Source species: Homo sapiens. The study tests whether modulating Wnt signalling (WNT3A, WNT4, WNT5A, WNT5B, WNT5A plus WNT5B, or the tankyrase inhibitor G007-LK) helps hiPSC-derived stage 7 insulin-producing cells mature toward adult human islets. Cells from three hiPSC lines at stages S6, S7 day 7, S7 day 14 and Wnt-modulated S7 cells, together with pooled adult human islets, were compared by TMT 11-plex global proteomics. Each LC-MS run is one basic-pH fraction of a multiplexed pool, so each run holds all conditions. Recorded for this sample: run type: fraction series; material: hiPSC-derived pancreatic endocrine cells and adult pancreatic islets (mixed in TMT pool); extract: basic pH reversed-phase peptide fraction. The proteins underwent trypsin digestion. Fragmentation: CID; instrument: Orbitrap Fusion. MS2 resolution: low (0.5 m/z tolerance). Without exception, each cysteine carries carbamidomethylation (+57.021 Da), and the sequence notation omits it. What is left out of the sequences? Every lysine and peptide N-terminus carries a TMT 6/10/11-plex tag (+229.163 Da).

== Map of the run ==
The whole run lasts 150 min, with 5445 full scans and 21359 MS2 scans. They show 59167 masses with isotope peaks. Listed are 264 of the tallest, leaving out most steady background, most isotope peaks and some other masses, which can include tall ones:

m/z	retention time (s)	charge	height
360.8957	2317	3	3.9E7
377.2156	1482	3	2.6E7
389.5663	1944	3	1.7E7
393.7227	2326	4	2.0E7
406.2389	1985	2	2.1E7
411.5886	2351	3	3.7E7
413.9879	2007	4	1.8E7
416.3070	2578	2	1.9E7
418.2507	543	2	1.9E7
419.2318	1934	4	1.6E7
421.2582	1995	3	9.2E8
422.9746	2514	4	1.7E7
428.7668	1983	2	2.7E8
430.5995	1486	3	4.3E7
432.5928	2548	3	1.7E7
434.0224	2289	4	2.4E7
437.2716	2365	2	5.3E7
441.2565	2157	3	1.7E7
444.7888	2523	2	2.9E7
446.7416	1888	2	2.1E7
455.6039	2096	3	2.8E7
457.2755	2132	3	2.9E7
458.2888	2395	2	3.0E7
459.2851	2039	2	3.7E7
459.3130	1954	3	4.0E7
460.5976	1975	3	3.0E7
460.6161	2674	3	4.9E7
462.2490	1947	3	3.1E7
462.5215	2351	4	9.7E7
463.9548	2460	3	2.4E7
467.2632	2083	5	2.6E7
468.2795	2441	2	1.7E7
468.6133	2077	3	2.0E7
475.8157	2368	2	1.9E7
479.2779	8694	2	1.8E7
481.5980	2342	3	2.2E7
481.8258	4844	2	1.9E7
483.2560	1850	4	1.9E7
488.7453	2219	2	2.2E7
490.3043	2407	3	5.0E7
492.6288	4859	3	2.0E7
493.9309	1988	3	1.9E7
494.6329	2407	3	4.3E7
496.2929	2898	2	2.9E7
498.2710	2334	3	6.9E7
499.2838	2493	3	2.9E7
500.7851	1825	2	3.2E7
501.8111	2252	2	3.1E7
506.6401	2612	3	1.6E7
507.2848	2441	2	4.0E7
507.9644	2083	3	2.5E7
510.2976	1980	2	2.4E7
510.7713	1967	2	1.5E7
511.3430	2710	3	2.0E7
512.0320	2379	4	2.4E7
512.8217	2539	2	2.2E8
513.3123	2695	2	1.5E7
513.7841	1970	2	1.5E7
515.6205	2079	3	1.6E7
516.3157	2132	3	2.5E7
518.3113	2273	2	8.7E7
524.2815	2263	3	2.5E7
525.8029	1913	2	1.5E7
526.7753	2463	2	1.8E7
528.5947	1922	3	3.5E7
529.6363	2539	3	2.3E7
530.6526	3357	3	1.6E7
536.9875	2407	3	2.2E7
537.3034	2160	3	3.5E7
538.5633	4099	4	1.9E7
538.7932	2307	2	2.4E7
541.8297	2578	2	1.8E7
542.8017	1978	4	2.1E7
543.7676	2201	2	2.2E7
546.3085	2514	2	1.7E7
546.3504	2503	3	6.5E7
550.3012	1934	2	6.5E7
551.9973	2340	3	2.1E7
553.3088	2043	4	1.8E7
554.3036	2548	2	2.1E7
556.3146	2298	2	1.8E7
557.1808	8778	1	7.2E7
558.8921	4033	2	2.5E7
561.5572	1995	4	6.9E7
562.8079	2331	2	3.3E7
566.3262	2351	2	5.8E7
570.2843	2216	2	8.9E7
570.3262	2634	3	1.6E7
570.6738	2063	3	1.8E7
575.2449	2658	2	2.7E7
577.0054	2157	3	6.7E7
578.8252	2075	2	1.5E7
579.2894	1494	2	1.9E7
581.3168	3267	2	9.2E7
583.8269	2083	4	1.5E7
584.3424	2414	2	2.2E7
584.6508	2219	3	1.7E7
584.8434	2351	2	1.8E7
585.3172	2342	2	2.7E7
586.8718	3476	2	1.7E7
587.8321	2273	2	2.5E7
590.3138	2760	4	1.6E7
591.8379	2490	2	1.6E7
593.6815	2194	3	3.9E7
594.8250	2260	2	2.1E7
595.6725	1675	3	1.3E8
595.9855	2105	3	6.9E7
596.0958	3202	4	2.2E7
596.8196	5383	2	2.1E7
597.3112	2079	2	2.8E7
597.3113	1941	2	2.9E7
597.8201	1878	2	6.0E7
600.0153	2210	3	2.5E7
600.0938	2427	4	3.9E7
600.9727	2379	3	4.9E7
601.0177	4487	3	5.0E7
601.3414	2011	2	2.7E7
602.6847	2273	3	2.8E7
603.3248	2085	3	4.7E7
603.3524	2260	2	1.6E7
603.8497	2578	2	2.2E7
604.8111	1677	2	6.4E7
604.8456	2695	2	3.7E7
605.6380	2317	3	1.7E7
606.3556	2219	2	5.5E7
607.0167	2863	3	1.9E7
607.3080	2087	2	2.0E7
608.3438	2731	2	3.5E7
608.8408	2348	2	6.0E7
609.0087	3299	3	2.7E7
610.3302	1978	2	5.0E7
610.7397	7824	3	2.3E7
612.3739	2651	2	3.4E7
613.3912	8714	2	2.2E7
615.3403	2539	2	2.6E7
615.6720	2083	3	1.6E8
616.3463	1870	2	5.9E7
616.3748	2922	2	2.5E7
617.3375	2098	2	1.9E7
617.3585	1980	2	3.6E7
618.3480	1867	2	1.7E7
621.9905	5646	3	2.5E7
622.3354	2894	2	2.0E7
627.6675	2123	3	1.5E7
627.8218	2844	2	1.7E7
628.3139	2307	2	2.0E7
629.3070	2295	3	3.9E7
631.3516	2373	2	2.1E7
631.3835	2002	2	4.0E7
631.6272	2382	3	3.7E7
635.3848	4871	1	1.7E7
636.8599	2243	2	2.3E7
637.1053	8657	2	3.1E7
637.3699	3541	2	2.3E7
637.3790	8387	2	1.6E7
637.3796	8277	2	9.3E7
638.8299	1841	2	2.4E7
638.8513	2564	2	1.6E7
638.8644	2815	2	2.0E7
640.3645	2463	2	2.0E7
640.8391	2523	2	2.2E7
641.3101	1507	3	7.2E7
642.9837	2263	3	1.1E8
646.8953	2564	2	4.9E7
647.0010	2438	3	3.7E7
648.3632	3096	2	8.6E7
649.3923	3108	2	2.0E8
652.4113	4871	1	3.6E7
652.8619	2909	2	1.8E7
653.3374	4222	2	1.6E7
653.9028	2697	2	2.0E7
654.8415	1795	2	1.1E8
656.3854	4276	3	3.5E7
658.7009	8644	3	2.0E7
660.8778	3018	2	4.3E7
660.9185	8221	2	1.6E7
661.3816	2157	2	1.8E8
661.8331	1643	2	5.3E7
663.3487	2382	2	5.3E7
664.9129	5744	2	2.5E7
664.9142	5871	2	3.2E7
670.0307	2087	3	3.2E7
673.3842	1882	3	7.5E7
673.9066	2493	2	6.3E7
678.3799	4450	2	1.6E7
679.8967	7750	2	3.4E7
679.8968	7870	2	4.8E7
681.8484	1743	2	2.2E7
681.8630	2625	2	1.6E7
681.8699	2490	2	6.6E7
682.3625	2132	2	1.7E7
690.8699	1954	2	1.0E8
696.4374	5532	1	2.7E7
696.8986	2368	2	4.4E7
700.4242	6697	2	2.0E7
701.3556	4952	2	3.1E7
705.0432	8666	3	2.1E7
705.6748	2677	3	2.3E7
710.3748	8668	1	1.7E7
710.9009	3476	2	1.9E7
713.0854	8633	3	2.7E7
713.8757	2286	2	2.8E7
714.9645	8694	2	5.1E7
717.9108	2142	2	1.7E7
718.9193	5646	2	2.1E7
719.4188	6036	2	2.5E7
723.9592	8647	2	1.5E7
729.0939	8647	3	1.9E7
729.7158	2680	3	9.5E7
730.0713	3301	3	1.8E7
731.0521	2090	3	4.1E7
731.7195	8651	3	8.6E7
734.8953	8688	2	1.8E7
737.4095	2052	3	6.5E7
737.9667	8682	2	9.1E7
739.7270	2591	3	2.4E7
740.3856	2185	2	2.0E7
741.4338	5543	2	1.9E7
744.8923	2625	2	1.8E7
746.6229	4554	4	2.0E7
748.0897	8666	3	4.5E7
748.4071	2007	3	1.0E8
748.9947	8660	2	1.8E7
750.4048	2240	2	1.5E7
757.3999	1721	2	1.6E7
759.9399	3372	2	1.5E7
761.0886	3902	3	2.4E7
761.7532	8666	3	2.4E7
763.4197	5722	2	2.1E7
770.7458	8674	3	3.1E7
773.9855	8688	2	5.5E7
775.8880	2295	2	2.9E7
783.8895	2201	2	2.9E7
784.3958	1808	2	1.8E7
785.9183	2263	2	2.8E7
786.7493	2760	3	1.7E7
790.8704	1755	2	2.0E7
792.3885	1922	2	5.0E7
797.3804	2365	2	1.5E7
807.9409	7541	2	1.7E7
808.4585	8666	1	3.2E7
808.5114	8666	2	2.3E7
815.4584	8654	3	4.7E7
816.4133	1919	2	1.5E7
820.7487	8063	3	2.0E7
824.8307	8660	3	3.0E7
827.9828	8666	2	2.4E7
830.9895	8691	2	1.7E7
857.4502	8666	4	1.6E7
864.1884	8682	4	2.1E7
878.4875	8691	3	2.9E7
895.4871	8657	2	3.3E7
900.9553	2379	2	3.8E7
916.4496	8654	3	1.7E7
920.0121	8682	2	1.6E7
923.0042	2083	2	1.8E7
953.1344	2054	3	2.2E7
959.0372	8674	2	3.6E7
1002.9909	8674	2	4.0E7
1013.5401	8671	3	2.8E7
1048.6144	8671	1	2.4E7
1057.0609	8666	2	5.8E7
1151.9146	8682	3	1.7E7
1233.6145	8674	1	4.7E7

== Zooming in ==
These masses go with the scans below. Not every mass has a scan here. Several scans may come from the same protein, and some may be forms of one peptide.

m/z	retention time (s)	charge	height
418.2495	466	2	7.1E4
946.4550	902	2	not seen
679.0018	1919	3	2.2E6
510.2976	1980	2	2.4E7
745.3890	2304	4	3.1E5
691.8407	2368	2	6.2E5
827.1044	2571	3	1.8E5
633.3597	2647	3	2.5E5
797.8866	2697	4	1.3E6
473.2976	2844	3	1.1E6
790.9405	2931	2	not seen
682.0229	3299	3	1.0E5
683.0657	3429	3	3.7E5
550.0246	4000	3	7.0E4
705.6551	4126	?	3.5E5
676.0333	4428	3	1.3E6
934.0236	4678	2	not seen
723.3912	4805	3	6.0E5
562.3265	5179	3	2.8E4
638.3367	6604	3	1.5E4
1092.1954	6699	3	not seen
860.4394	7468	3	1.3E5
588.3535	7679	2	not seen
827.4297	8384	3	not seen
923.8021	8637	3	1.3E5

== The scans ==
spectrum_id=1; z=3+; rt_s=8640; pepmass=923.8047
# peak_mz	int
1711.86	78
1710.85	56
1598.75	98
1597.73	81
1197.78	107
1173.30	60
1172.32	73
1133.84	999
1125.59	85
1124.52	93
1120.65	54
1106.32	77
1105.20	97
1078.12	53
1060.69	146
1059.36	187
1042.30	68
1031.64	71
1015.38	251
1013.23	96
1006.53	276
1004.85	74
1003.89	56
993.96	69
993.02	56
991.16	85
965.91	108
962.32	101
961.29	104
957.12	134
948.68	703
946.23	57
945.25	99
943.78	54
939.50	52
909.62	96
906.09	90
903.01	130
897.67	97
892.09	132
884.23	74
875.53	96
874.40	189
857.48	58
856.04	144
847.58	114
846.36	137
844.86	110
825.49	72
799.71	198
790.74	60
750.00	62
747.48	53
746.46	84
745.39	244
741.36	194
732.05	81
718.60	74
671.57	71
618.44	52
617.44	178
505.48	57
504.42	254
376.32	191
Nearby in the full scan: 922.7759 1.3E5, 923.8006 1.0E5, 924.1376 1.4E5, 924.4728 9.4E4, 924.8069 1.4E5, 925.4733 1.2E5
Call: SAEDLTDGSYDDVLNAEQLQK
Reliability: very likely
Protein: Isoform 2 of Armadillo repeat-containing protein 10 (ARMC10, Q8N2F6-2) (or a close relative)
Fragment ions:
376.32  y1
504.42  y2
505.48  y2 isotope
617.44  y3
618.44  y3 isotope
745.39  y4 or b5
750.00  b12²⁺
799.71  b13²⁺
846.36  b6
856.04  b14²⁺
857.48  y5-NH3
874.40  y5
875.53  y5 isotope
939.50  b16-H2O²⁺
945.25  y6
946.23  y6 isotope
948.68  b16²⁺
961.29  b7
1013.23  y16²⁺ or b17²⁺
1059.36  y7
1060.69  y17-H2O²⁺
1105.20  b9
1106.32  b9 isotope
1124.52  b19-H2O²⁺
1133.84  b19²⁺
1197.78  b20²⁺
1597.73  b13
1598.75  b13 isotope
1710.85  b14

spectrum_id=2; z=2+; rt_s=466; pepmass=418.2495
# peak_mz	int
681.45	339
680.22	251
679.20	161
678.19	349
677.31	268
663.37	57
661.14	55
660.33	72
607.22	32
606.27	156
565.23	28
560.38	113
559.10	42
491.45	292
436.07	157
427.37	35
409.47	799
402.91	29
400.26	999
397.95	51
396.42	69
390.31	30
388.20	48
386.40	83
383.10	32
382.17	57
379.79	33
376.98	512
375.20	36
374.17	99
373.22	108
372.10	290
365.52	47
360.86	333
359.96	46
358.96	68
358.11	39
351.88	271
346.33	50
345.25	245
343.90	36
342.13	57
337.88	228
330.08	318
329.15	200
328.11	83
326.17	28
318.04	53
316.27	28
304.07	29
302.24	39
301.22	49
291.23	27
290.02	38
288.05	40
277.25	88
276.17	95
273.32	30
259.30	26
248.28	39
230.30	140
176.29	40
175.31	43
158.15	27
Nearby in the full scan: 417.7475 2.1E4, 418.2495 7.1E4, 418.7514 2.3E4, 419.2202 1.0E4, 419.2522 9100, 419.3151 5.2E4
Call: not identified

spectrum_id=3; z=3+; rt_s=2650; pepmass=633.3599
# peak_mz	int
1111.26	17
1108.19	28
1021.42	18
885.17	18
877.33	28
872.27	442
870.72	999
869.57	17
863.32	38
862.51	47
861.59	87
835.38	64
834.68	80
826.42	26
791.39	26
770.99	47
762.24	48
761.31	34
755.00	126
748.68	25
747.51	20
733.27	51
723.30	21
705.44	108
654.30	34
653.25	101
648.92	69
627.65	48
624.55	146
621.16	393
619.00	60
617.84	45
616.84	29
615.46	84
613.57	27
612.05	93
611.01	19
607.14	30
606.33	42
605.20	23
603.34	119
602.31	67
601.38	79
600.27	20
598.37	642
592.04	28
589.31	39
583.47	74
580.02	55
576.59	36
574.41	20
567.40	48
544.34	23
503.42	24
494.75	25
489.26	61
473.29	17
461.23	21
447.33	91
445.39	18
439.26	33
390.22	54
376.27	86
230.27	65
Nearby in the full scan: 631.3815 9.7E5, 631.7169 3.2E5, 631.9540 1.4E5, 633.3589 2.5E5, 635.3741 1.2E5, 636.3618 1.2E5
Call: CVIMCQGSKK
Reliability: very likely
Protein: U5 small nuclear ribonucleoprotein 200 kDa helicase (SNRNP200, O75643)
Fragment ions:
376.27  y1
390.22  b1
447.33  b5²⁺
461.23  a2
489.26  b2
503.42  y5²⁺
648.92  y7²⁺
705.44  y8²⁺ or a4
733.27  b4
755.00  y9²⁺
1021.42  b6

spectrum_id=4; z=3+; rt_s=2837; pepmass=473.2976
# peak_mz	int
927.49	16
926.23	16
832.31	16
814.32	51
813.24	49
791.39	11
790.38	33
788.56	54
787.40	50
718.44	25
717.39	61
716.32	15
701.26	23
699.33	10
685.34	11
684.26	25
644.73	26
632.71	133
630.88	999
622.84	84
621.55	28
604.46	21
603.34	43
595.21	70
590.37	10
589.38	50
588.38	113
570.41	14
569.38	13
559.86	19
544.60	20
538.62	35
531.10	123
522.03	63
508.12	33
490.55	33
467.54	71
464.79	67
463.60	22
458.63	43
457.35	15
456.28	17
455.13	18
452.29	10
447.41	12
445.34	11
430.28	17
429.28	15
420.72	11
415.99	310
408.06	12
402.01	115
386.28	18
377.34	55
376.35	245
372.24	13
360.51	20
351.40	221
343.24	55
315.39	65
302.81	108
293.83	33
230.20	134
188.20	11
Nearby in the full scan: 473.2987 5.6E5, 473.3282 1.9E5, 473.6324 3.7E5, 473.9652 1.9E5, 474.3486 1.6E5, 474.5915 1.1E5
Call: LSRDELVK
Reliability: likely
Other candidates: SATVQINVK (long shot)
The evidence is split between these peptides.
Fragment ions under the best match:
293.83  b3²⁺
343.24  b1
351.40  b4²⁺
376.35  y1
377.34  y1 isotope
415.99  b5²⁺
522.03  b7²⁺
588.38  y3
589.38  y3 isotope
701.26  b4
717.39  y4
718.44  y4 isotope

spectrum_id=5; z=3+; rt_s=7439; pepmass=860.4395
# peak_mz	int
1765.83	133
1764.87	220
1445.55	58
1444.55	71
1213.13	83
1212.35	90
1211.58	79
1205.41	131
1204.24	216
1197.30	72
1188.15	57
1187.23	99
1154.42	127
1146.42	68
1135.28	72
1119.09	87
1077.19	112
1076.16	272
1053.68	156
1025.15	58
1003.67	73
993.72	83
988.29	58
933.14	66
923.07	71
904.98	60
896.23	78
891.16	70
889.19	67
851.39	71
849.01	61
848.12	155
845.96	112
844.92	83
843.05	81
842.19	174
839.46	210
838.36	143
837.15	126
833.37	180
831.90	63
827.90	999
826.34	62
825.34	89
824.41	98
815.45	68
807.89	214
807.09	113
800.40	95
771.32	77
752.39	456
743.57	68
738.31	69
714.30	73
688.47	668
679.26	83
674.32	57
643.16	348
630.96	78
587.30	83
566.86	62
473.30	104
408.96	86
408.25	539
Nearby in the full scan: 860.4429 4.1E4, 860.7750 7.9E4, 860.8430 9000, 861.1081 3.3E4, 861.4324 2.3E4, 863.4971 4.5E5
Call: LKN(deam)TSEQDQPMGGWEMIR
Reliability: near certain
Protein: Lamin-B1 (LMNB1, P20700)
Fragment ions:
408.25  b3²⁺
566.86  b6²⁺
630.96  b7²⁺
688.47  b8²⁺
752.39  b9²⁺
815.45  b3
848.12  y7
849.01  y7 isotope
1076.16  y9
1077.19  y9 isotope
1119.09  y17²⁺
1146.42  b16²⁺
1187.23  y10-NH3
1188.15  y10-NH3 isotope
1204.24  y10
1205.41  y10 isotope

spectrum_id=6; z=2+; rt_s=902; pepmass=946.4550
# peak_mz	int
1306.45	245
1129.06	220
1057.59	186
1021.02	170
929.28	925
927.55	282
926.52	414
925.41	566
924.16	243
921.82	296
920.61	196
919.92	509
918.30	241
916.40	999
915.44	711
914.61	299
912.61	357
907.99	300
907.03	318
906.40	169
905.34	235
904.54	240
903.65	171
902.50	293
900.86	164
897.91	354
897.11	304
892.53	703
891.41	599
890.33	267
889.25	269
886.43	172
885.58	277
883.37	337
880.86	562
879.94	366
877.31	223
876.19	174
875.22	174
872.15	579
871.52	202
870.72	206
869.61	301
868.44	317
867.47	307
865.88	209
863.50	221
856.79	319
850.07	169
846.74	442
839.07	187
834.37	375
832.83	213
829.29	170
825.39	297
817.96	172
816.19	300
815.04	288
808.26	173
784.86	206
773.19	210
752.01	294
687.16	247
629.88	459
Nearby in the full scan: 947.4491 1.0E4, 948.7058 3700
Call: no confident match

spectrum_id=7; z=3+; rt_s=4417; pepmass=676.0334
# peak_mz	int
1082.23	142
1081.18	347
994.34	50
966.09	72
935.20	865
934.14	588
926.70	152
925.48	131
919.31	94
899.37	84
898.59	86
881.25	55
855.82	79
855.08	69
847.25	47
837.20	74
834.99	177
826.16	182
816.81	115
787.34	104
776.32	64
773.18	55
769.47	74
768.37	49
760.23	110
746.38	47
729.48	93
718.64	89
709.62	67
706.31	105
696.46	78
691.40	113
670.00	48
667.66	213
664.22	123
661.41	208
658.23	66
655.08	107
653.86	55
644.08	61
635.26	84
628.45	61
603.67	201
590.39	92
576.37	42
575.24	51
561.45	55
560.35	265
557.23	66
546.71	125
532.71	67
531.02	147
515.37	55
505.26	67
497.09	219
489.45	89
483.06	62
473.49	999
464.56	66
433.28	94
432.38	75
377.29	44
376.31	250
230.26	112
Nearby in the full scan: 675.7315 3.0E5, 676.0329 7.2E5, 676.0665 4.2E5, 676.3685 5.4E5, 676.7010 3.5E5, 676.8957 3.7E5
Call: SGFNAMEDAQTLRK
Reliability: near certain
Protein: Annexin A4 (ANXA4, P09525)
Fragment ions:
376.31  y1
377.29  y1 isotope
473.49  y6²⁺
515.37  y2-NH3
531.02  y7²⁺
628.45  y3-NH3
635.26  b4
691.40  b11²⁺
696.46  y10²⁺
706.31  b5
729.48  y4-NH3
746.38  y4
816.81  b13-H2O²⁺
826.16  b13²⁺
837.20  b6
1081.18  b8
1082.23  b8 isotope

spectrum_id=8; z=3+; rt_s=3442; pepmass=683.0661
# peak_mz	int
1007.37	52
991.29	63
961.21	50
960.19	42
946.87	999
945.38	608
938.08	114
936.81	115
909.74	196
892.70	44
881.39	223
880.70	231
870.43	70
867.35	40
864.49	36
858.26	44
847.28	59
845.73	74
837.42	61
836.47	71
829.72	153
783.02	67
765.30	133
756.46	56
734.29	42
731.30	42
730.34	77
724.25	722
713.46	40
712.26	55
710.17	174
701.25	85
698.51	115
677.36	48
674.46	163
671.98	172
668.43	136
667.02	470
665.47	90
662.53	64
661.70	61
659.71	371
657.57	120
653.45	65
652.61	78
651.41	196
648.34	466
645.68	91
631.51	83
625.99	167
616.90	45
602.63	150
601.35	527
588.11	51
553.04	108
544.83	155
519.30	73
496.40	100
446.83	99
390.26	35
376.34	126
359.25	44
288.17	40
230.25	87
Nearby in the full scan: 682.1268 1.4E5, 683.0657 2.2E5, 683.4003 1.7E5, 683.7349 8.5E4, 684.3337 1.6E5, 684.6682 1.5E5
Call: CEQSLLKEPQK
Reliability: near certain
Protein: Neurochondrin (NCDN, Q9UBB6)
Fragment ions:
359.25  y1-NH3
376.34  y1
390.26  b1
519.30  b2
544.83  y5²⁺
601.35  y3
657.57  y7²⁺
659.71  b7²⁺
701.25  y8²⁺
724.25  b8²⁺
730.34  y4
731.30  y4 isotope
734.29  b4
765.30  y9²⁺
829.72  y10²⁺
836.47  b10²⁺
847.28  b5

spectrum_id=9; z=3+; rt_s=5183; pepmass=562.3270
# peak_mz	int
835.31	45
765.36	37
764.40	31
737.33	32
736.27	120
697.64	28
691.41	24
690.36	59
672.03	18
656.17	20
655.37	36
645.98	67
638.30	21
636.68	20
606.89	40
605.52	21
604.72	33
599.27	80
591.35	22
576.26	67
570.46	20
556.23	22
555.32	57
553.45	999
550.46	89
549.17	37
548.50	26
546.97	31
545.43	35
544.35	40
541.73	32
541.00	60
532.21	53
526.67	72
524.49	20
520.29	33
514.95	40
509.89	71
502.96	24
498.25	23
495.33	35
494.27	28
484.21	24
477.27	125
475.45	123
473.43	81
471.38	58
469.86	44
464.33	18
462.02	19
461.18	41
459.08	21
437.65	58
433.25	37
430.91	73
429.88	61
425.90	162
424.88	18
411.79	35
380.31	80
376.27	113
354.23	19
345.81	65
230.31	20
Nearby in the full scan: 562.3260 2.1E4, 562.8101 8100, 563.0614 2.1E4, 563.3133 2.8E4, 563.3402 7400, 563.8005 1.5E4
Call: LPIHCVCVTK
Reliability: near certain
Protein: Neurobeachin-like protein 1 (NBEAL1, Q6ZS30)
Fragment ions:
376.27  y1
425.90  b5²⁺
475.45  b6²⁺
477.27  y2
553.45  b3
576.26  y3
690.36  b4
691.41  b4 isotope
736.27  y4
737.33  y4 isotope
835.31  y5

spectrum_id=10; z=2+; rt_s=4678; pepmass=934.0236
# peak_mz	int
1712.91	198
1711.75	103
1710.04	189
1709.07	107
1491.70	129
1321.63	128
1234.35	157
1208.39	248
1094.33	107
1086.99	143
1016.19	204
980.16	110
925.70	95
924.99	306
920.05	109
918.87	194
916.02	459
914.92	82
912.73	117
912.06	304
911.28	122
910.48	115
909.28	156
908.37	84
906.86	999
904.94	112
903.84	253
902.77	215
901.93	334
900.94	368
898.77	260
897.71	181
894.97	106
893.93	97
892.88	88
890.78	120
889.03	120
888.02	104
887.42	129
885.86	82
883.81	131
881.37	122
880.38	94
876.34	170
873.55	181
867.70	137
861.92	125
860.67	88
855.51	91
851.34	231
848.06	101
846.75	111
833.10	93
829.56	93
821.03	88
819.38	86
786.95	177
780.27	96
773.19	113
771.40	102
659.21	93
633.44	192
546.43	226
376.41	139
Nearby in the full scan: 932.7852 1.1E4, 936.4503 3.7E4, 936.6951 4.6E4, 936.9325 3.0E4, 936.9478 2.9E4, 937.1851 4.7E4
Call: SQTINNEAFSGIK
Reliability: near certain
Protein: Tudor domain-containing protein 3 (TDRD3, Q9H7E2)
Fragment ions:
376.41  y1
546.43  y3 or b3
633.44  y4
659.21  b4
773.19  b5
780.27  y5
851.34  y6
887.42  b6
924.99  precursor-H2O²⁺
1094.33  y8
1208.39  y9
1321.63  y10 or b10
1491.70  b12

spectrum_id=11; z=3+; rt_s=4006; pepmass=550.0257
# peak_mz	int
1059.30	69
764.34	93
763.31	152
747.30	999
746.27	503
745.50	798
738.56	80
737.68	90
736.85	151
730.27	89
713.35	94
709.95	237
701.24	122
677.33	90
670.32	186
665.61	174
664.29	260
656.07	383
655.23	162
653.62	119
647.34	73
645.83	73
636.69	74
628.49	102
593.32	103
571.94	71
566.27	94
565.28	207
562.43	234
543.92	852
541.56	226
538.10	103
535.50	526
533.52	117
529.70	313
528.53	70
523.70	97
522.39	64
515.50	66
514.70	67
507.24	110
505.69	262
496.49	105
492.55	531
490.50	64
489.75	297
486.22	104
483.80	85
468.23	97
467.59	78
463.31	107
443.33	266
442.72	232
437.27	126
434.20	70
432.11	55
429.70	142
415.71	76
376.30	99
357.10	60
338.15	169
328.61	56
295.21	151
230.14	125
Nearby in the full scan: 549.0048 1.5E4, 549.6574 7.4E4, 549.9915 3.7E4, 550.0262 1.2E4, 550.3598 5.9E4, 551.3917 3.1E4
Call: LKGTIDVSK
Reliability: near certain
Protein: DNA polymerase delta subunit 2 (POLD2, P49005)
Fragment ions:
376.30  y1
429.70  b4²⁺
463.31  y2
486.22  b5²⁺
543.92  b6²⁺
562.43  y3
593.32  b7²⁺
653.62  y8²⁺
677.33  y4

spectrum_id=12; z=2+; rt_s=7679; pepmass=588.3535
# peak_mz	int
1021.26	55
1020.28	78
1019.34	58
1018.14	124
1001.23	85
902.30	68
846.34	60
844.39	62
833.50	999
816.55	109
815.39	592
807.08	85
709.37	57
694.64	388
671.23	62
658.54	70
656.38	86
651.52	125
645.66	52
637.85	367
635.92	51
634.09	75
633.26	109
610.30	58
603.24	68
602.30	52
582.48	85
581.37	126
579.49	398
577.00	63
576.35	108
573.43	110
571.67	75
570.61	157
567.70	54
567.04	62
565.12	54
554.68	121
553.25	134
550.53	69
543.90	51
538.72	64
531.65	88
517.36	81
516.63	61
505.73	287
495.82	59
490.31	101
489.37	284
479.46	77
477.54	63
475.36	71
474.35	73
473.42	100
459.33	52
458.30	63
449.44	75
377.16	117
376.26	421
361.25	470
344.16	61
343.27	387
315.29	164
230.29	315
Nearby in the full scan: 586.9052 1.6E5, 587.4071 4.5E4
Call: LPLFDSVR
Reliability: very likely
Protein: Integrator complex subunit 1 (INTS1, Q8N201)
Fragment ions:
315.29  a1
343.27  b1
361.25  y3
458.30  y4-H2O
579.49  precursor-H2O²⁺
815.39  b5
816.55  b5 isotope
833.50  y7

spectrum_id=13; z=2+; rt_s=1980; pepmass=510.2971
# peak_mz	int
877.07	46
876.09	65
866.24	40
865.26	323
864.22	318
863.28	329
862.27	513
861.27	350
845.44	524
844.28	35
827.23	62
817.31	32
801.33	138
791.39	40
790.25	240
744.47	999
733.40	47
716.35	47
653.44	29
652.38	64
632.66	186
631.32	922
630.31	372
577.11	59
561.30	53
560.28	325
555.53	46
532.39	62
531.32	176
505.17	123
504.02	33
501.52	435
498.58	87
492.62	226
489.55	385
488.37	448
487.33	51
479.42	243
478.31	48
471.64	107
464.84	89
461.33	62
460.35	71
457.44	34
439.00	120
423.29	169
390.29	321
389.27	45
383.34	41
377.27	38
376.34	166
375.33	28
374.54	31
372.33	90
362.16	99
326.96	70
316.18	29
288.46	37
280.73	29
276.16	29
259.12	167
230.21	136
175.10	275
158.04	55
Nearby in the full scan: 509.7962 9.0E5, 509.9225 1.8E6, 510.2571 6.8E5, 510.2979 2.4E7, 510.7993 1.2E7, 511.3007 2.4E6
Call: CVAALTR
Reliability: near certain
Protein: Cullin-associated NEDD8-dissociated protein 1 (CAND1, Q86VP6)
Fragment ions:
158.04  y1-NH3
175.10  y1
259.12  y2-NH3
276.16  y2
362.16  a1
389.27  y3
390.29  b1
460.35  y4
501.52  precursor-H2O²⁺
531.32  y5
560.28  b3
561.30  b3 isotope
630.31  y6
631.32  b4
744.47  b5
845.44  b6

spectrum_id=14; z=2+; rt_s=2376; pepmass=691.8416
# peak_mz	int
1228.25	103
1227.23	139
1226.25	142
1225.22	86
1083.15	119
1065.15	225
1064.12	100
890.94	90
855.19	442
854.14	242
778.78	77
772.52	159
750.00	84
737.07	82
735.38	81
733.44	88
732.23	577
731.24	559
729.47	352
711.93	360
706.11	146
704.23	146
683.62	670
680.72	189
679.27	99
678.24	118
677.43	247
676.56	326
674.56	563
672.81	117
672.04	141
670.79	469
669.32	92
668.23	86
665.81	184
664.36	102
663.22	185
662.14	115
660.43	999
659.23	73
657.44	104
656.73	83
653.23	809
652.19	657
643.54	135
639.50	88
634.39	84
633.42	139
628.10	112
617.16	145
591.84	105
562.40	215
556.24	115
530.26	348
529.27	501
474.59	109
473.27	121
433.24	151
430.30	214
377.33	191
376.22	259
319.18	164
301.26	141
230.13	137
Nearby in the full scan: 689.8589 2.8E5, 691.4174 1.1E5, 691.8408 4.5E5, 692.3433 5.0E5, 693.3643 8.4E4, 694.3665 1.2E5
Call: ALDSDFGESGR
Reliability: very likely
Protein: Protocadherin-17 (PCDH17, O14917)
Fragment ions:
301.26  b1
319.18  y3
529.27  b3
652.19  y6
683.62  precursor-NH3²⁺
731.24  b5
854.14  y8

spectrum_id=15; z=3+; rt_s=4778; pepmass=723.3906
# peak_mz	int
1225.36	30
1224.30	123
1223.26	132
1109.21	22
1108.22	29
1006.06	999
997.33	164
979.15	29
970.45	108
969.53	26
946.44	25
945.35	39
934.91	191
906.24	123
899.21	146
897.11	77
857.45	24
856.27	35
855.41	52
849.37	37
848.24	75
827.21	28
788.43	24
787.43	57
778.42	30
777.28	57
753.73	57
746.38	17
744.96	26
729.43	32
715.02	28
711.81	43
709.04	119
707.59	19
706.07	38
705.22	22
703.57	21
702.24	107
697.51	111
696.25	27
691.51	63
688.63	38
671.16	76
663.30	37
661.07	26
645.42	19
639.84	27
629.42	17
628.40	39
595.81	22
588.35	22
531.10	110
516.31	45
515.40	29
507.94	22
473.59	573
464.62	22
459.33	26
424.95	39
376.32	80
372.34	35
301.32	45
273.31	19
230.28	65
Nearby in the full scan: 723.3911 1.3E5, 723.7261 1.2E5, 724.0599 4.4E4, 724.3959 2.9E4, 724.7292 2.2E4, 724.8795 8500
Against scan 7, the neutral mass is about 142.07 Da heavier. Recurring here: that scan's y1, y4, y6²⁺, y7²⁺ and y10²⁺. Moved by the same mass, divided by the ion's charge: scan 7's b4 to 777.28 (b6 here), b8 to 1223.26 (b10 here), b13²⁺ to 897.11 (b15²⁺ here).
Call: AASGFNAMEDAQTLRK
Reliability: near certain
Protein: Annexin A4 (ANXA4, P09525)
Fragment ions:
301.32  b1
372.34  b2
376.32  y1
459.33  b3
473.59  y6²⁺
516.31  b4
531.10  y7²⁺
628.40  y3-NH3
629.42  y3-NH3 isotope
645.42  y3
661.07  y9²⁺
663.30  b5
696.25  y10²⁺
711.81  b12²⁺
729.43  y4-NH3
746.38  y4
777.28  b6
778.42  b6 isotope
855.41  y13²⁺
897.11  b15²⁺
899.21  y14²⁺
934.91  y15²⁺
1223.26  b10
1224.30  b10 isotope

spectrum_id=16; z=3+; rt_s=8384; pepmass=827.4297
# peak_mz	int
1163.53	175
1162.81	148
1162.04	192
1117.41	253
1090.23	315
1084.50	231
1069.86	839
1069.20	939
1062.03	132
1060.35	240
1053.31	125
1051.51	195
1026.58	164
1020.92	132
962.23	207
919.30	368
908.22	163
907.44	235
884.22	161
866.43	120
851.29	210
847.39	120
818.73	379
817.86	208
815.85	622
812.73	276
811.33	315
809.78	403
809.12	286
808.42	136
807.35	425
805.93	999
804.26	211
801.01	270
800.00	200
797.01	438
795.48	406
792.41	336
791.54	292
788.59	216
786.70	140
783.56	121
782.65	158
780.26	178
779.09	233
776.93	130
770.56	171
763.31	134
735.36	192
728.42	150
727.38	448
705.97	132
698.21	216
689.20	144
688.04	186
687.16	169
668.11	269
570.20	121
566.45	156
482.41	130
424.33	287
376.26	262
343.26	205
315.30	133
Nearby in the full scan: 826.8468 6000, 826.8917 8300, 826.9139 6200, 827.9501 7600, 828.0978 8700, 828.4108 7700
Call: LPLLLSCCCGDDESVRK
Reliability: near certain
Protein: Integrator complex subunit 1 (INTS1, Q8N201)
Fragment ions:
315.30  a1
343.26  b1
376.26  y1
424.33  y5²⁺
847.39  y5
851.29  y12²⁺
866.43  b6
1020.92  y15²⁺
1026.58  b7
1053.31  b16²⁺
1069.86  y16²⁺

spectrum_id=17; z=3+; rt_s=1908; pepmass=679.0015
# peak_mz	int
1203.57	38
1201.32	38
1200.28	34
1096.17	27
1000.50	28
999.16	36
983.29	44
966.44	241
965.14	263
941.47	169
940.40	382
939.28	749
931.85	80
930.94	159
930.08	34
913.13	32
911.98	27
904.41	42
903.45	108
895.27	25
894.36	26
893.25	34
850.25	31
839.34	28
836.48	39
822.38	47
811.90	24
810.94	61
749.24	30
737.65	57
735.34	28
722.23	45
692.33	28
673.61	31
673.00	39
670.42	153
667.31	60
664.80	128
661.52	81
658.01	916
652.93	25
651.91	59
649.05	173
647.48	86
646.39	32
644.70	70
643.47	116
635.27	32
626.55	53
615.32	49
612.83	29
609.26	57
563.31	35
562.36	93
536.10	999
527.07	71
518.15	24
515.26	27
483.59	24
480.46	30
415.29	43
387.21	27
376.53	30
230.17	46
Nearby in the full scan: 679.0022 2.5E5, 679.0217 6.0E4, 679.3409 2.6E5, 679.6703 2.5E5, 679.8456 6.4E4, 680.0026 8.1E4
Call: GQFCQDCASGYKR
Reliability: near certain
Protein: Laminin subunit gamma-2 (LAMC2, Q13753)
Fragment ions:
387.21  a2
415.29  b2
536.10  y7²⁺
562.36  b3
722.23  b4
810.94  y11²⁺
930.94  b12²⁺
965.14  b6

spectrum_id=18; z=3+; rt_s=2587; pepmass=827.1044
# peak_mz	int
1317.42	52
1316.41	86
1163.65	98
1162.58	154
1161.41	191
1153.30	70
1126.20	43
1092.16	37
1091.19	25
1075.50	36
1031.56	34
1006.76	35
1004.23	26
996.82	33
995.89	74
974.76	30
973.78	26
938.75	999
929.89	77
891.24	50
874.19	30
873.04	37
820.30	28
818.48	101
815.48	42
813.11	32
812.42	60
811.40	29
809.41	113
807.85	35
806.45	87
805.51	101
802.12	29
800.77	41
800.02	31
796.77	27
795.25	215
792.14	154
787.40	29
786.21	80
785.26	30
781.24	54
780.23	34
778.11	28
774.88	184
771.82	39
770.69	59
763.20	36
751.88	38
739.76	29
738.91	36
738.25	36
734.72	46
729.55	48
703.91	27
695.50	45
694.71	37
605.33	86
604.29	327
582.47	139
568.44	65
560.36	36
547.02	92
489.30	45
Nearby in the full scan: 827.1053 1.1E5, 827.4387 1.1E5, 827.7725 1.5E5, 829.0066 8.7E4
Call: TSAN(deam)MKAPQSLASSNSAQAR
Reliability: near certain
Protein: Neuronal migration protein doublecortin (DCX, O43602)
Fragment ions:
489.30  b3
547.02  b6²⁺
582.47  b7²⁺ or y15³⁺
604.29  b4
605.33  b4 isotope
786.21  b11-H2O²⁺
795.25  b11²⁺
820.30  y8
873.04  y15²⁺
938.75  y16²⁺
1031.56  y18²⁺
1153.30  b19²⁺
1316.41  y13
1317.42  y13 isotope

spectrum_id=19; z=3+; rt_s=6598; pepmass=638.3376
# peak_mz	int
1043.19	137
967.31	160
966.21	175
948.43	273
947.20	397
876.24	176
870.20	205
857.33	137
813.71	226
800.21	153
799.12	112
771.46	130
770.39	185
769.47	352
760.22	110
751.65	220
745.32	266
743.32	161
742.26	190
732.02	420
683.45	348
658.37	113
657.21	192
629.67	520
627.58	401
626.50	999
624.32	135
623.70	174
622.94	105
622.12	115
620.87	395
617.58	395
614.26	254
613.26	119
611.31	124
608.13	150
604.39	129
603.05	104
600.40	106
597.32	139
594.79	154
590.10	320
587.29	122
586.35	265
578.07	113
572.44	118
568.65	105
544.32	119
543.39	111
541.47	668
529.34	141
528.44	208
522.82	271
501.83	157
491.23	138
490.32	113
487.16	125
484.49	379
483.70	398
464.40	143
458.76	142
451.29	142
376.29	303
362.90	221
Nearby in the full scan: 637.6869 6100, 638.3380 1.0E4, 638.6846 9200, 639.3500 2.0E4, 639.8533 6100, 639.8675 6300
Call: LANLTQGEDQYYLR
Reliability: very likely
Protein: Clusterin (CLU, P10909)
Fragment ions:
451.29  y3
464.40  b7²⁺
586.35  y9²⁺ or b9²⁺
614.26  y4
624.32  b4-NH3
732.02  b11²⁺
742.26  y5
857.33  y6

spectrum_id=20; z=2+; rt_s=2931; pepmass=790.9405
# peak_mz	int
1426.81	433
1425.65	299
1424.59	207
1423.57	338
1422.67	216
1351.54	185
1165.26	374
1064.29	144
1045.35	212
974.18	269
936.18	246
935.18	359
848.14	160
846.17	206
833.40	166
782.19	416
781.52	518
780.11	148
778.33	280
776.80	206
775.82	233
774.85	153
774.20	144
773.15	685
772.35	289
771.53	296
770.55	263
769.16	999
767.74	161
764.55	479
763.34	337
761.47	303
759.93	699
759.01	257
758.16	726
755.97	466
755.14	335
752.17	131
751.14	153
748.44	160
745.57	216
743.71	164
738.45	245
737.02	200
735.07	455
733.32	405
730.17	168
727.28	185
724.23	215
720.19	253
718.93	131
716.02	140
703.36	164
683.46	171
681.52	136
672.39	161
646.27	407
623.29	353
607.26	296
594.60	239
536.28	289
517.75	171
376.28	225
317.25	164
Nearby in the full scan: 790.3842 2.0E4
Call: SVTESLQACK
Reliability: very likely
Other candidates: SVTESIQACK (long shot)
The sequence fits with Ile and with Leu.
Protein: Alpha-enolase (ENO1, P06733) (or a close relative)
Fragment ions under the best match:
317.25  b1
376.28  y1
536.28  y2
607.26  y3
646.27  b4
733.32  b5
735.07  y4
781.52  precursor-H2O²⁺
935.18  y6
936.18  y6 isotope
1045.35  b8
1064.29  y7
1165.26  y8

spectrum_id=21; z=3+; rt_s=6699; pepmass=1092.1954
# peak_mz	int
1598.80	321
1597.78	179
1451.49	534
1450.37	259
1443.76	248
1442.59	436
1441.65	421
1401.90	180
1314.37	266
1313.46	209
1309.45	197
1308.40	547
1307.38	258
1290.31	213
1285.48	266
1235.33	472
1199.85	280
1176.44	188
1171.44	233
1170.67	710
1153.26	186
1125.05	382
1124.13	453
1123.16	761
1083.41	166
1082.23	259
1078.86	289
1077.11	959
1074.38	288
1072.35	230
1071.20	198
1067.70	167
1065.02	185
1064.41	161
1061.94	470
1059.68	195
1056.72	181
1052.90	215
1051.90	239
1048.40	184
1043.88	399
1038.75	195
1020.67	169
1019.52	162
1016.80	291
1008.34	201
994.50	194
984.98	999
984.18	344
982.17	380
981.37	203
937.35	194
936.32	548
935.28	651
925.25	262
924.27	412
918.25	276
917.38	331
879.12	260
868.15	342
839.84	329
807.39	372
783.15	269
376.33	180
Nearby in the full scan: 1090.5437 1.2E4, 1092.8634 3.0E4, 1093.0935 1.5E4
Call: HQGPCDQAPSPCLGVQCAFGATCAVK
Reliability: near certain
Protein: Agrin (AGRN, O00468)
Fragment ions:
376.33  y1
807.39  y5
839.84  b13²⁺
868.15  b14²⁺
917.38  b15²⁺
924.27  b6
925.25  b6 isotope
935.28  y7
981.37  b16²⁺
984.98  y16²⁺
1061.94  b17²⁺
1064.41  y8-H2O
1082.23  y8
1083.41  y8 isotope
1123.16  b8
1124.13  b8 isotope
1153.26  y9
1170.67  b19²⁺
1176.44  y20²⁺
1285.48  b22²⁺
1307.38  b10
1313.46  y10 or y22²⁺
1441.65  y11
1442.59  y11 isotope
1450.37  b25²⁺
1597.78  y13

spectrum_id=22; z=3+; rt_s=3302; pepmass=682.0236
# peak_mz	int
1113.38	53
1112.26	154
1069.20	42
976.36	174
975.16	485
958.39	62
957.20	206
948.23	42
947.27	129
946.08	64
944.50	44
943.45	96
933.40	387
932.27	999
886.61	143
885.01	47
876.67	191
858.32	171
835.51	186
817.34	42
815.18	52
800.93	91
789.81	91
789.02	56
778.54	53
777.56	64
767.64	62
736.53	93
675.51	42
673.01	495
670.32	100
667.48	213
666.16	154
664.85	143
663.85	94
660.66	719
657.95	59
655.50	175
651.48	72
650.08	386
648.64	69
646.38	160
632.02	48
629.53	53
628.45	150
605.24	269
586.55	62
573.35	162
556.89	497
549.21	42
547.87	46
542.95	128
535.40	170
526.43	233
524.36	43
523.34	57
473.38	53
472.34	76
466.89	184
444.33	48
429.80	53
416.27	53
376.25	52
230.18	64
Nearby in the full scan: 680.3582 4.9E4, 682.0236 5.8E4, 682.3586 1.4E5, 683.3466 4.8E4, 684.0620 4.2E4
Call: VDESESVHPYVTPVTR
Reliability: near certain
Protein: Neurobeachin-like protein 1 (NBEAL1, Q6ZS30)
Fragment ions:
416.27  a2
444.33  b2
466.89  y8²⁺
472.34  y4
526.43  y9-H2O²⁺
535.40  y9²⁺
556.89  b8²⁺
573.35  y5 or b3
605.24  b9²⁺
628.45  y11²⁺
655.50  y6-NH3
660.66  b4
736.53  y13²⁺ or b11²⁺
800.93  y14²⁺
835.51  y7
858.32  y15²⁺ or b6-H2O
885.01  b14²⁺
932.27  y8
933.40  y8 isotope

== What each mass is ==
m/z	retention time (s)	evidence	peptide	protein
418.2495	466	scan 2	unassigned	-
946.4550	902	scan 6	unassigned	-
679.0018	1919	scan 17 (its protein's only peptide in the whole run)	GQFCQDCASGYKR	LAMC2 (rests on one peptide)
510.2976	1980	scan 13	CVAALTR	CAND1
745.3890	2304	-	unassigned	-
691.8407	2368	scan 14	ALDSDFGESGR	PCDH17
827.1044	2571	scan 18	TSAN(deam)MKAPQSLASSNSAQAR	DCX
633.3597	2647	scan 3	CVIMCQGSKK	SNRNP200
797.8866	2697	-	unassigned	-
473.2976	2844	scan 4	LSRDELVK (uncertain)	-
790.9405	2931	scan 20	SVTESLQACK	ENO1 (or a close relative)
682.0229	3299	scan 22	VDESESVHPYVTPVTR	NBEAL1
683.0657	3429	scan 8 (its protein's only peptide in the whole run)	CEQSLLKEPQK	NCDN (rests on one peptide)
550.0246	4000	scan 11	LKGTIDVSK	POLD2
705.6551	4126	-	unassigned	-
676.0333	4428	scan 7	SGFNAMEDAQTLRK	ANXA4
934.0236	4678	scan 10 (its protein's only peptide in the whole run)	SQTINNEAFSGIK	TDRD3 (rests on one peptide)
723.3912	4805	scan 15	AASGFNAMEDAQTLRK	ANXA4
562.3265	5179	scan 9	LPIHCVCVTK	NBEAL1
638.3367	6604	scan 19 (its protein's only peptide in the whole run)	LANLTQGEDQYYLR	CLU (rests on one peptide)
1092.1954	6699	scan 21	HQGPCDQAPSPCLGVQCAFGATCAVK	AGRN
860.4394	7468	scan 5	LKN(deam)TSEQDQPMGGWEMIR	LMNB1
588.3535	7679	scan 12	LPLFDSVR	INTS1
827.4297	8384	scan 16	LPLLLSCCCGDDESVRK	INTS1
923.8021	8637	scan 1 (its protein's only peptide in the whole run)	SAEDLTDGSYDDVLNAEQLQK	ARMC10 (or a close relative) (rests on one peptide)

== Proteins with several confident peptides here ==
- Scans 7 and 15: 2 peptides of Annexin A4 (ANXA4, P09525). These scans cover residues 10-25 of its 319 residues.
- Scans 9 and 22: 2 peptides of Neurobeachin-like protein 1 (NBEAL1, Q6ZS30). These scans cover residues 537-552 and 2628-2637 of its 2694 residues.
- Scans 12 and 16: 2 peptides of Integrator complex subunit 1 (INTS1, Q8N201). These scans cover residues 1036-1043 and 1762-1778 of its 2190 residues.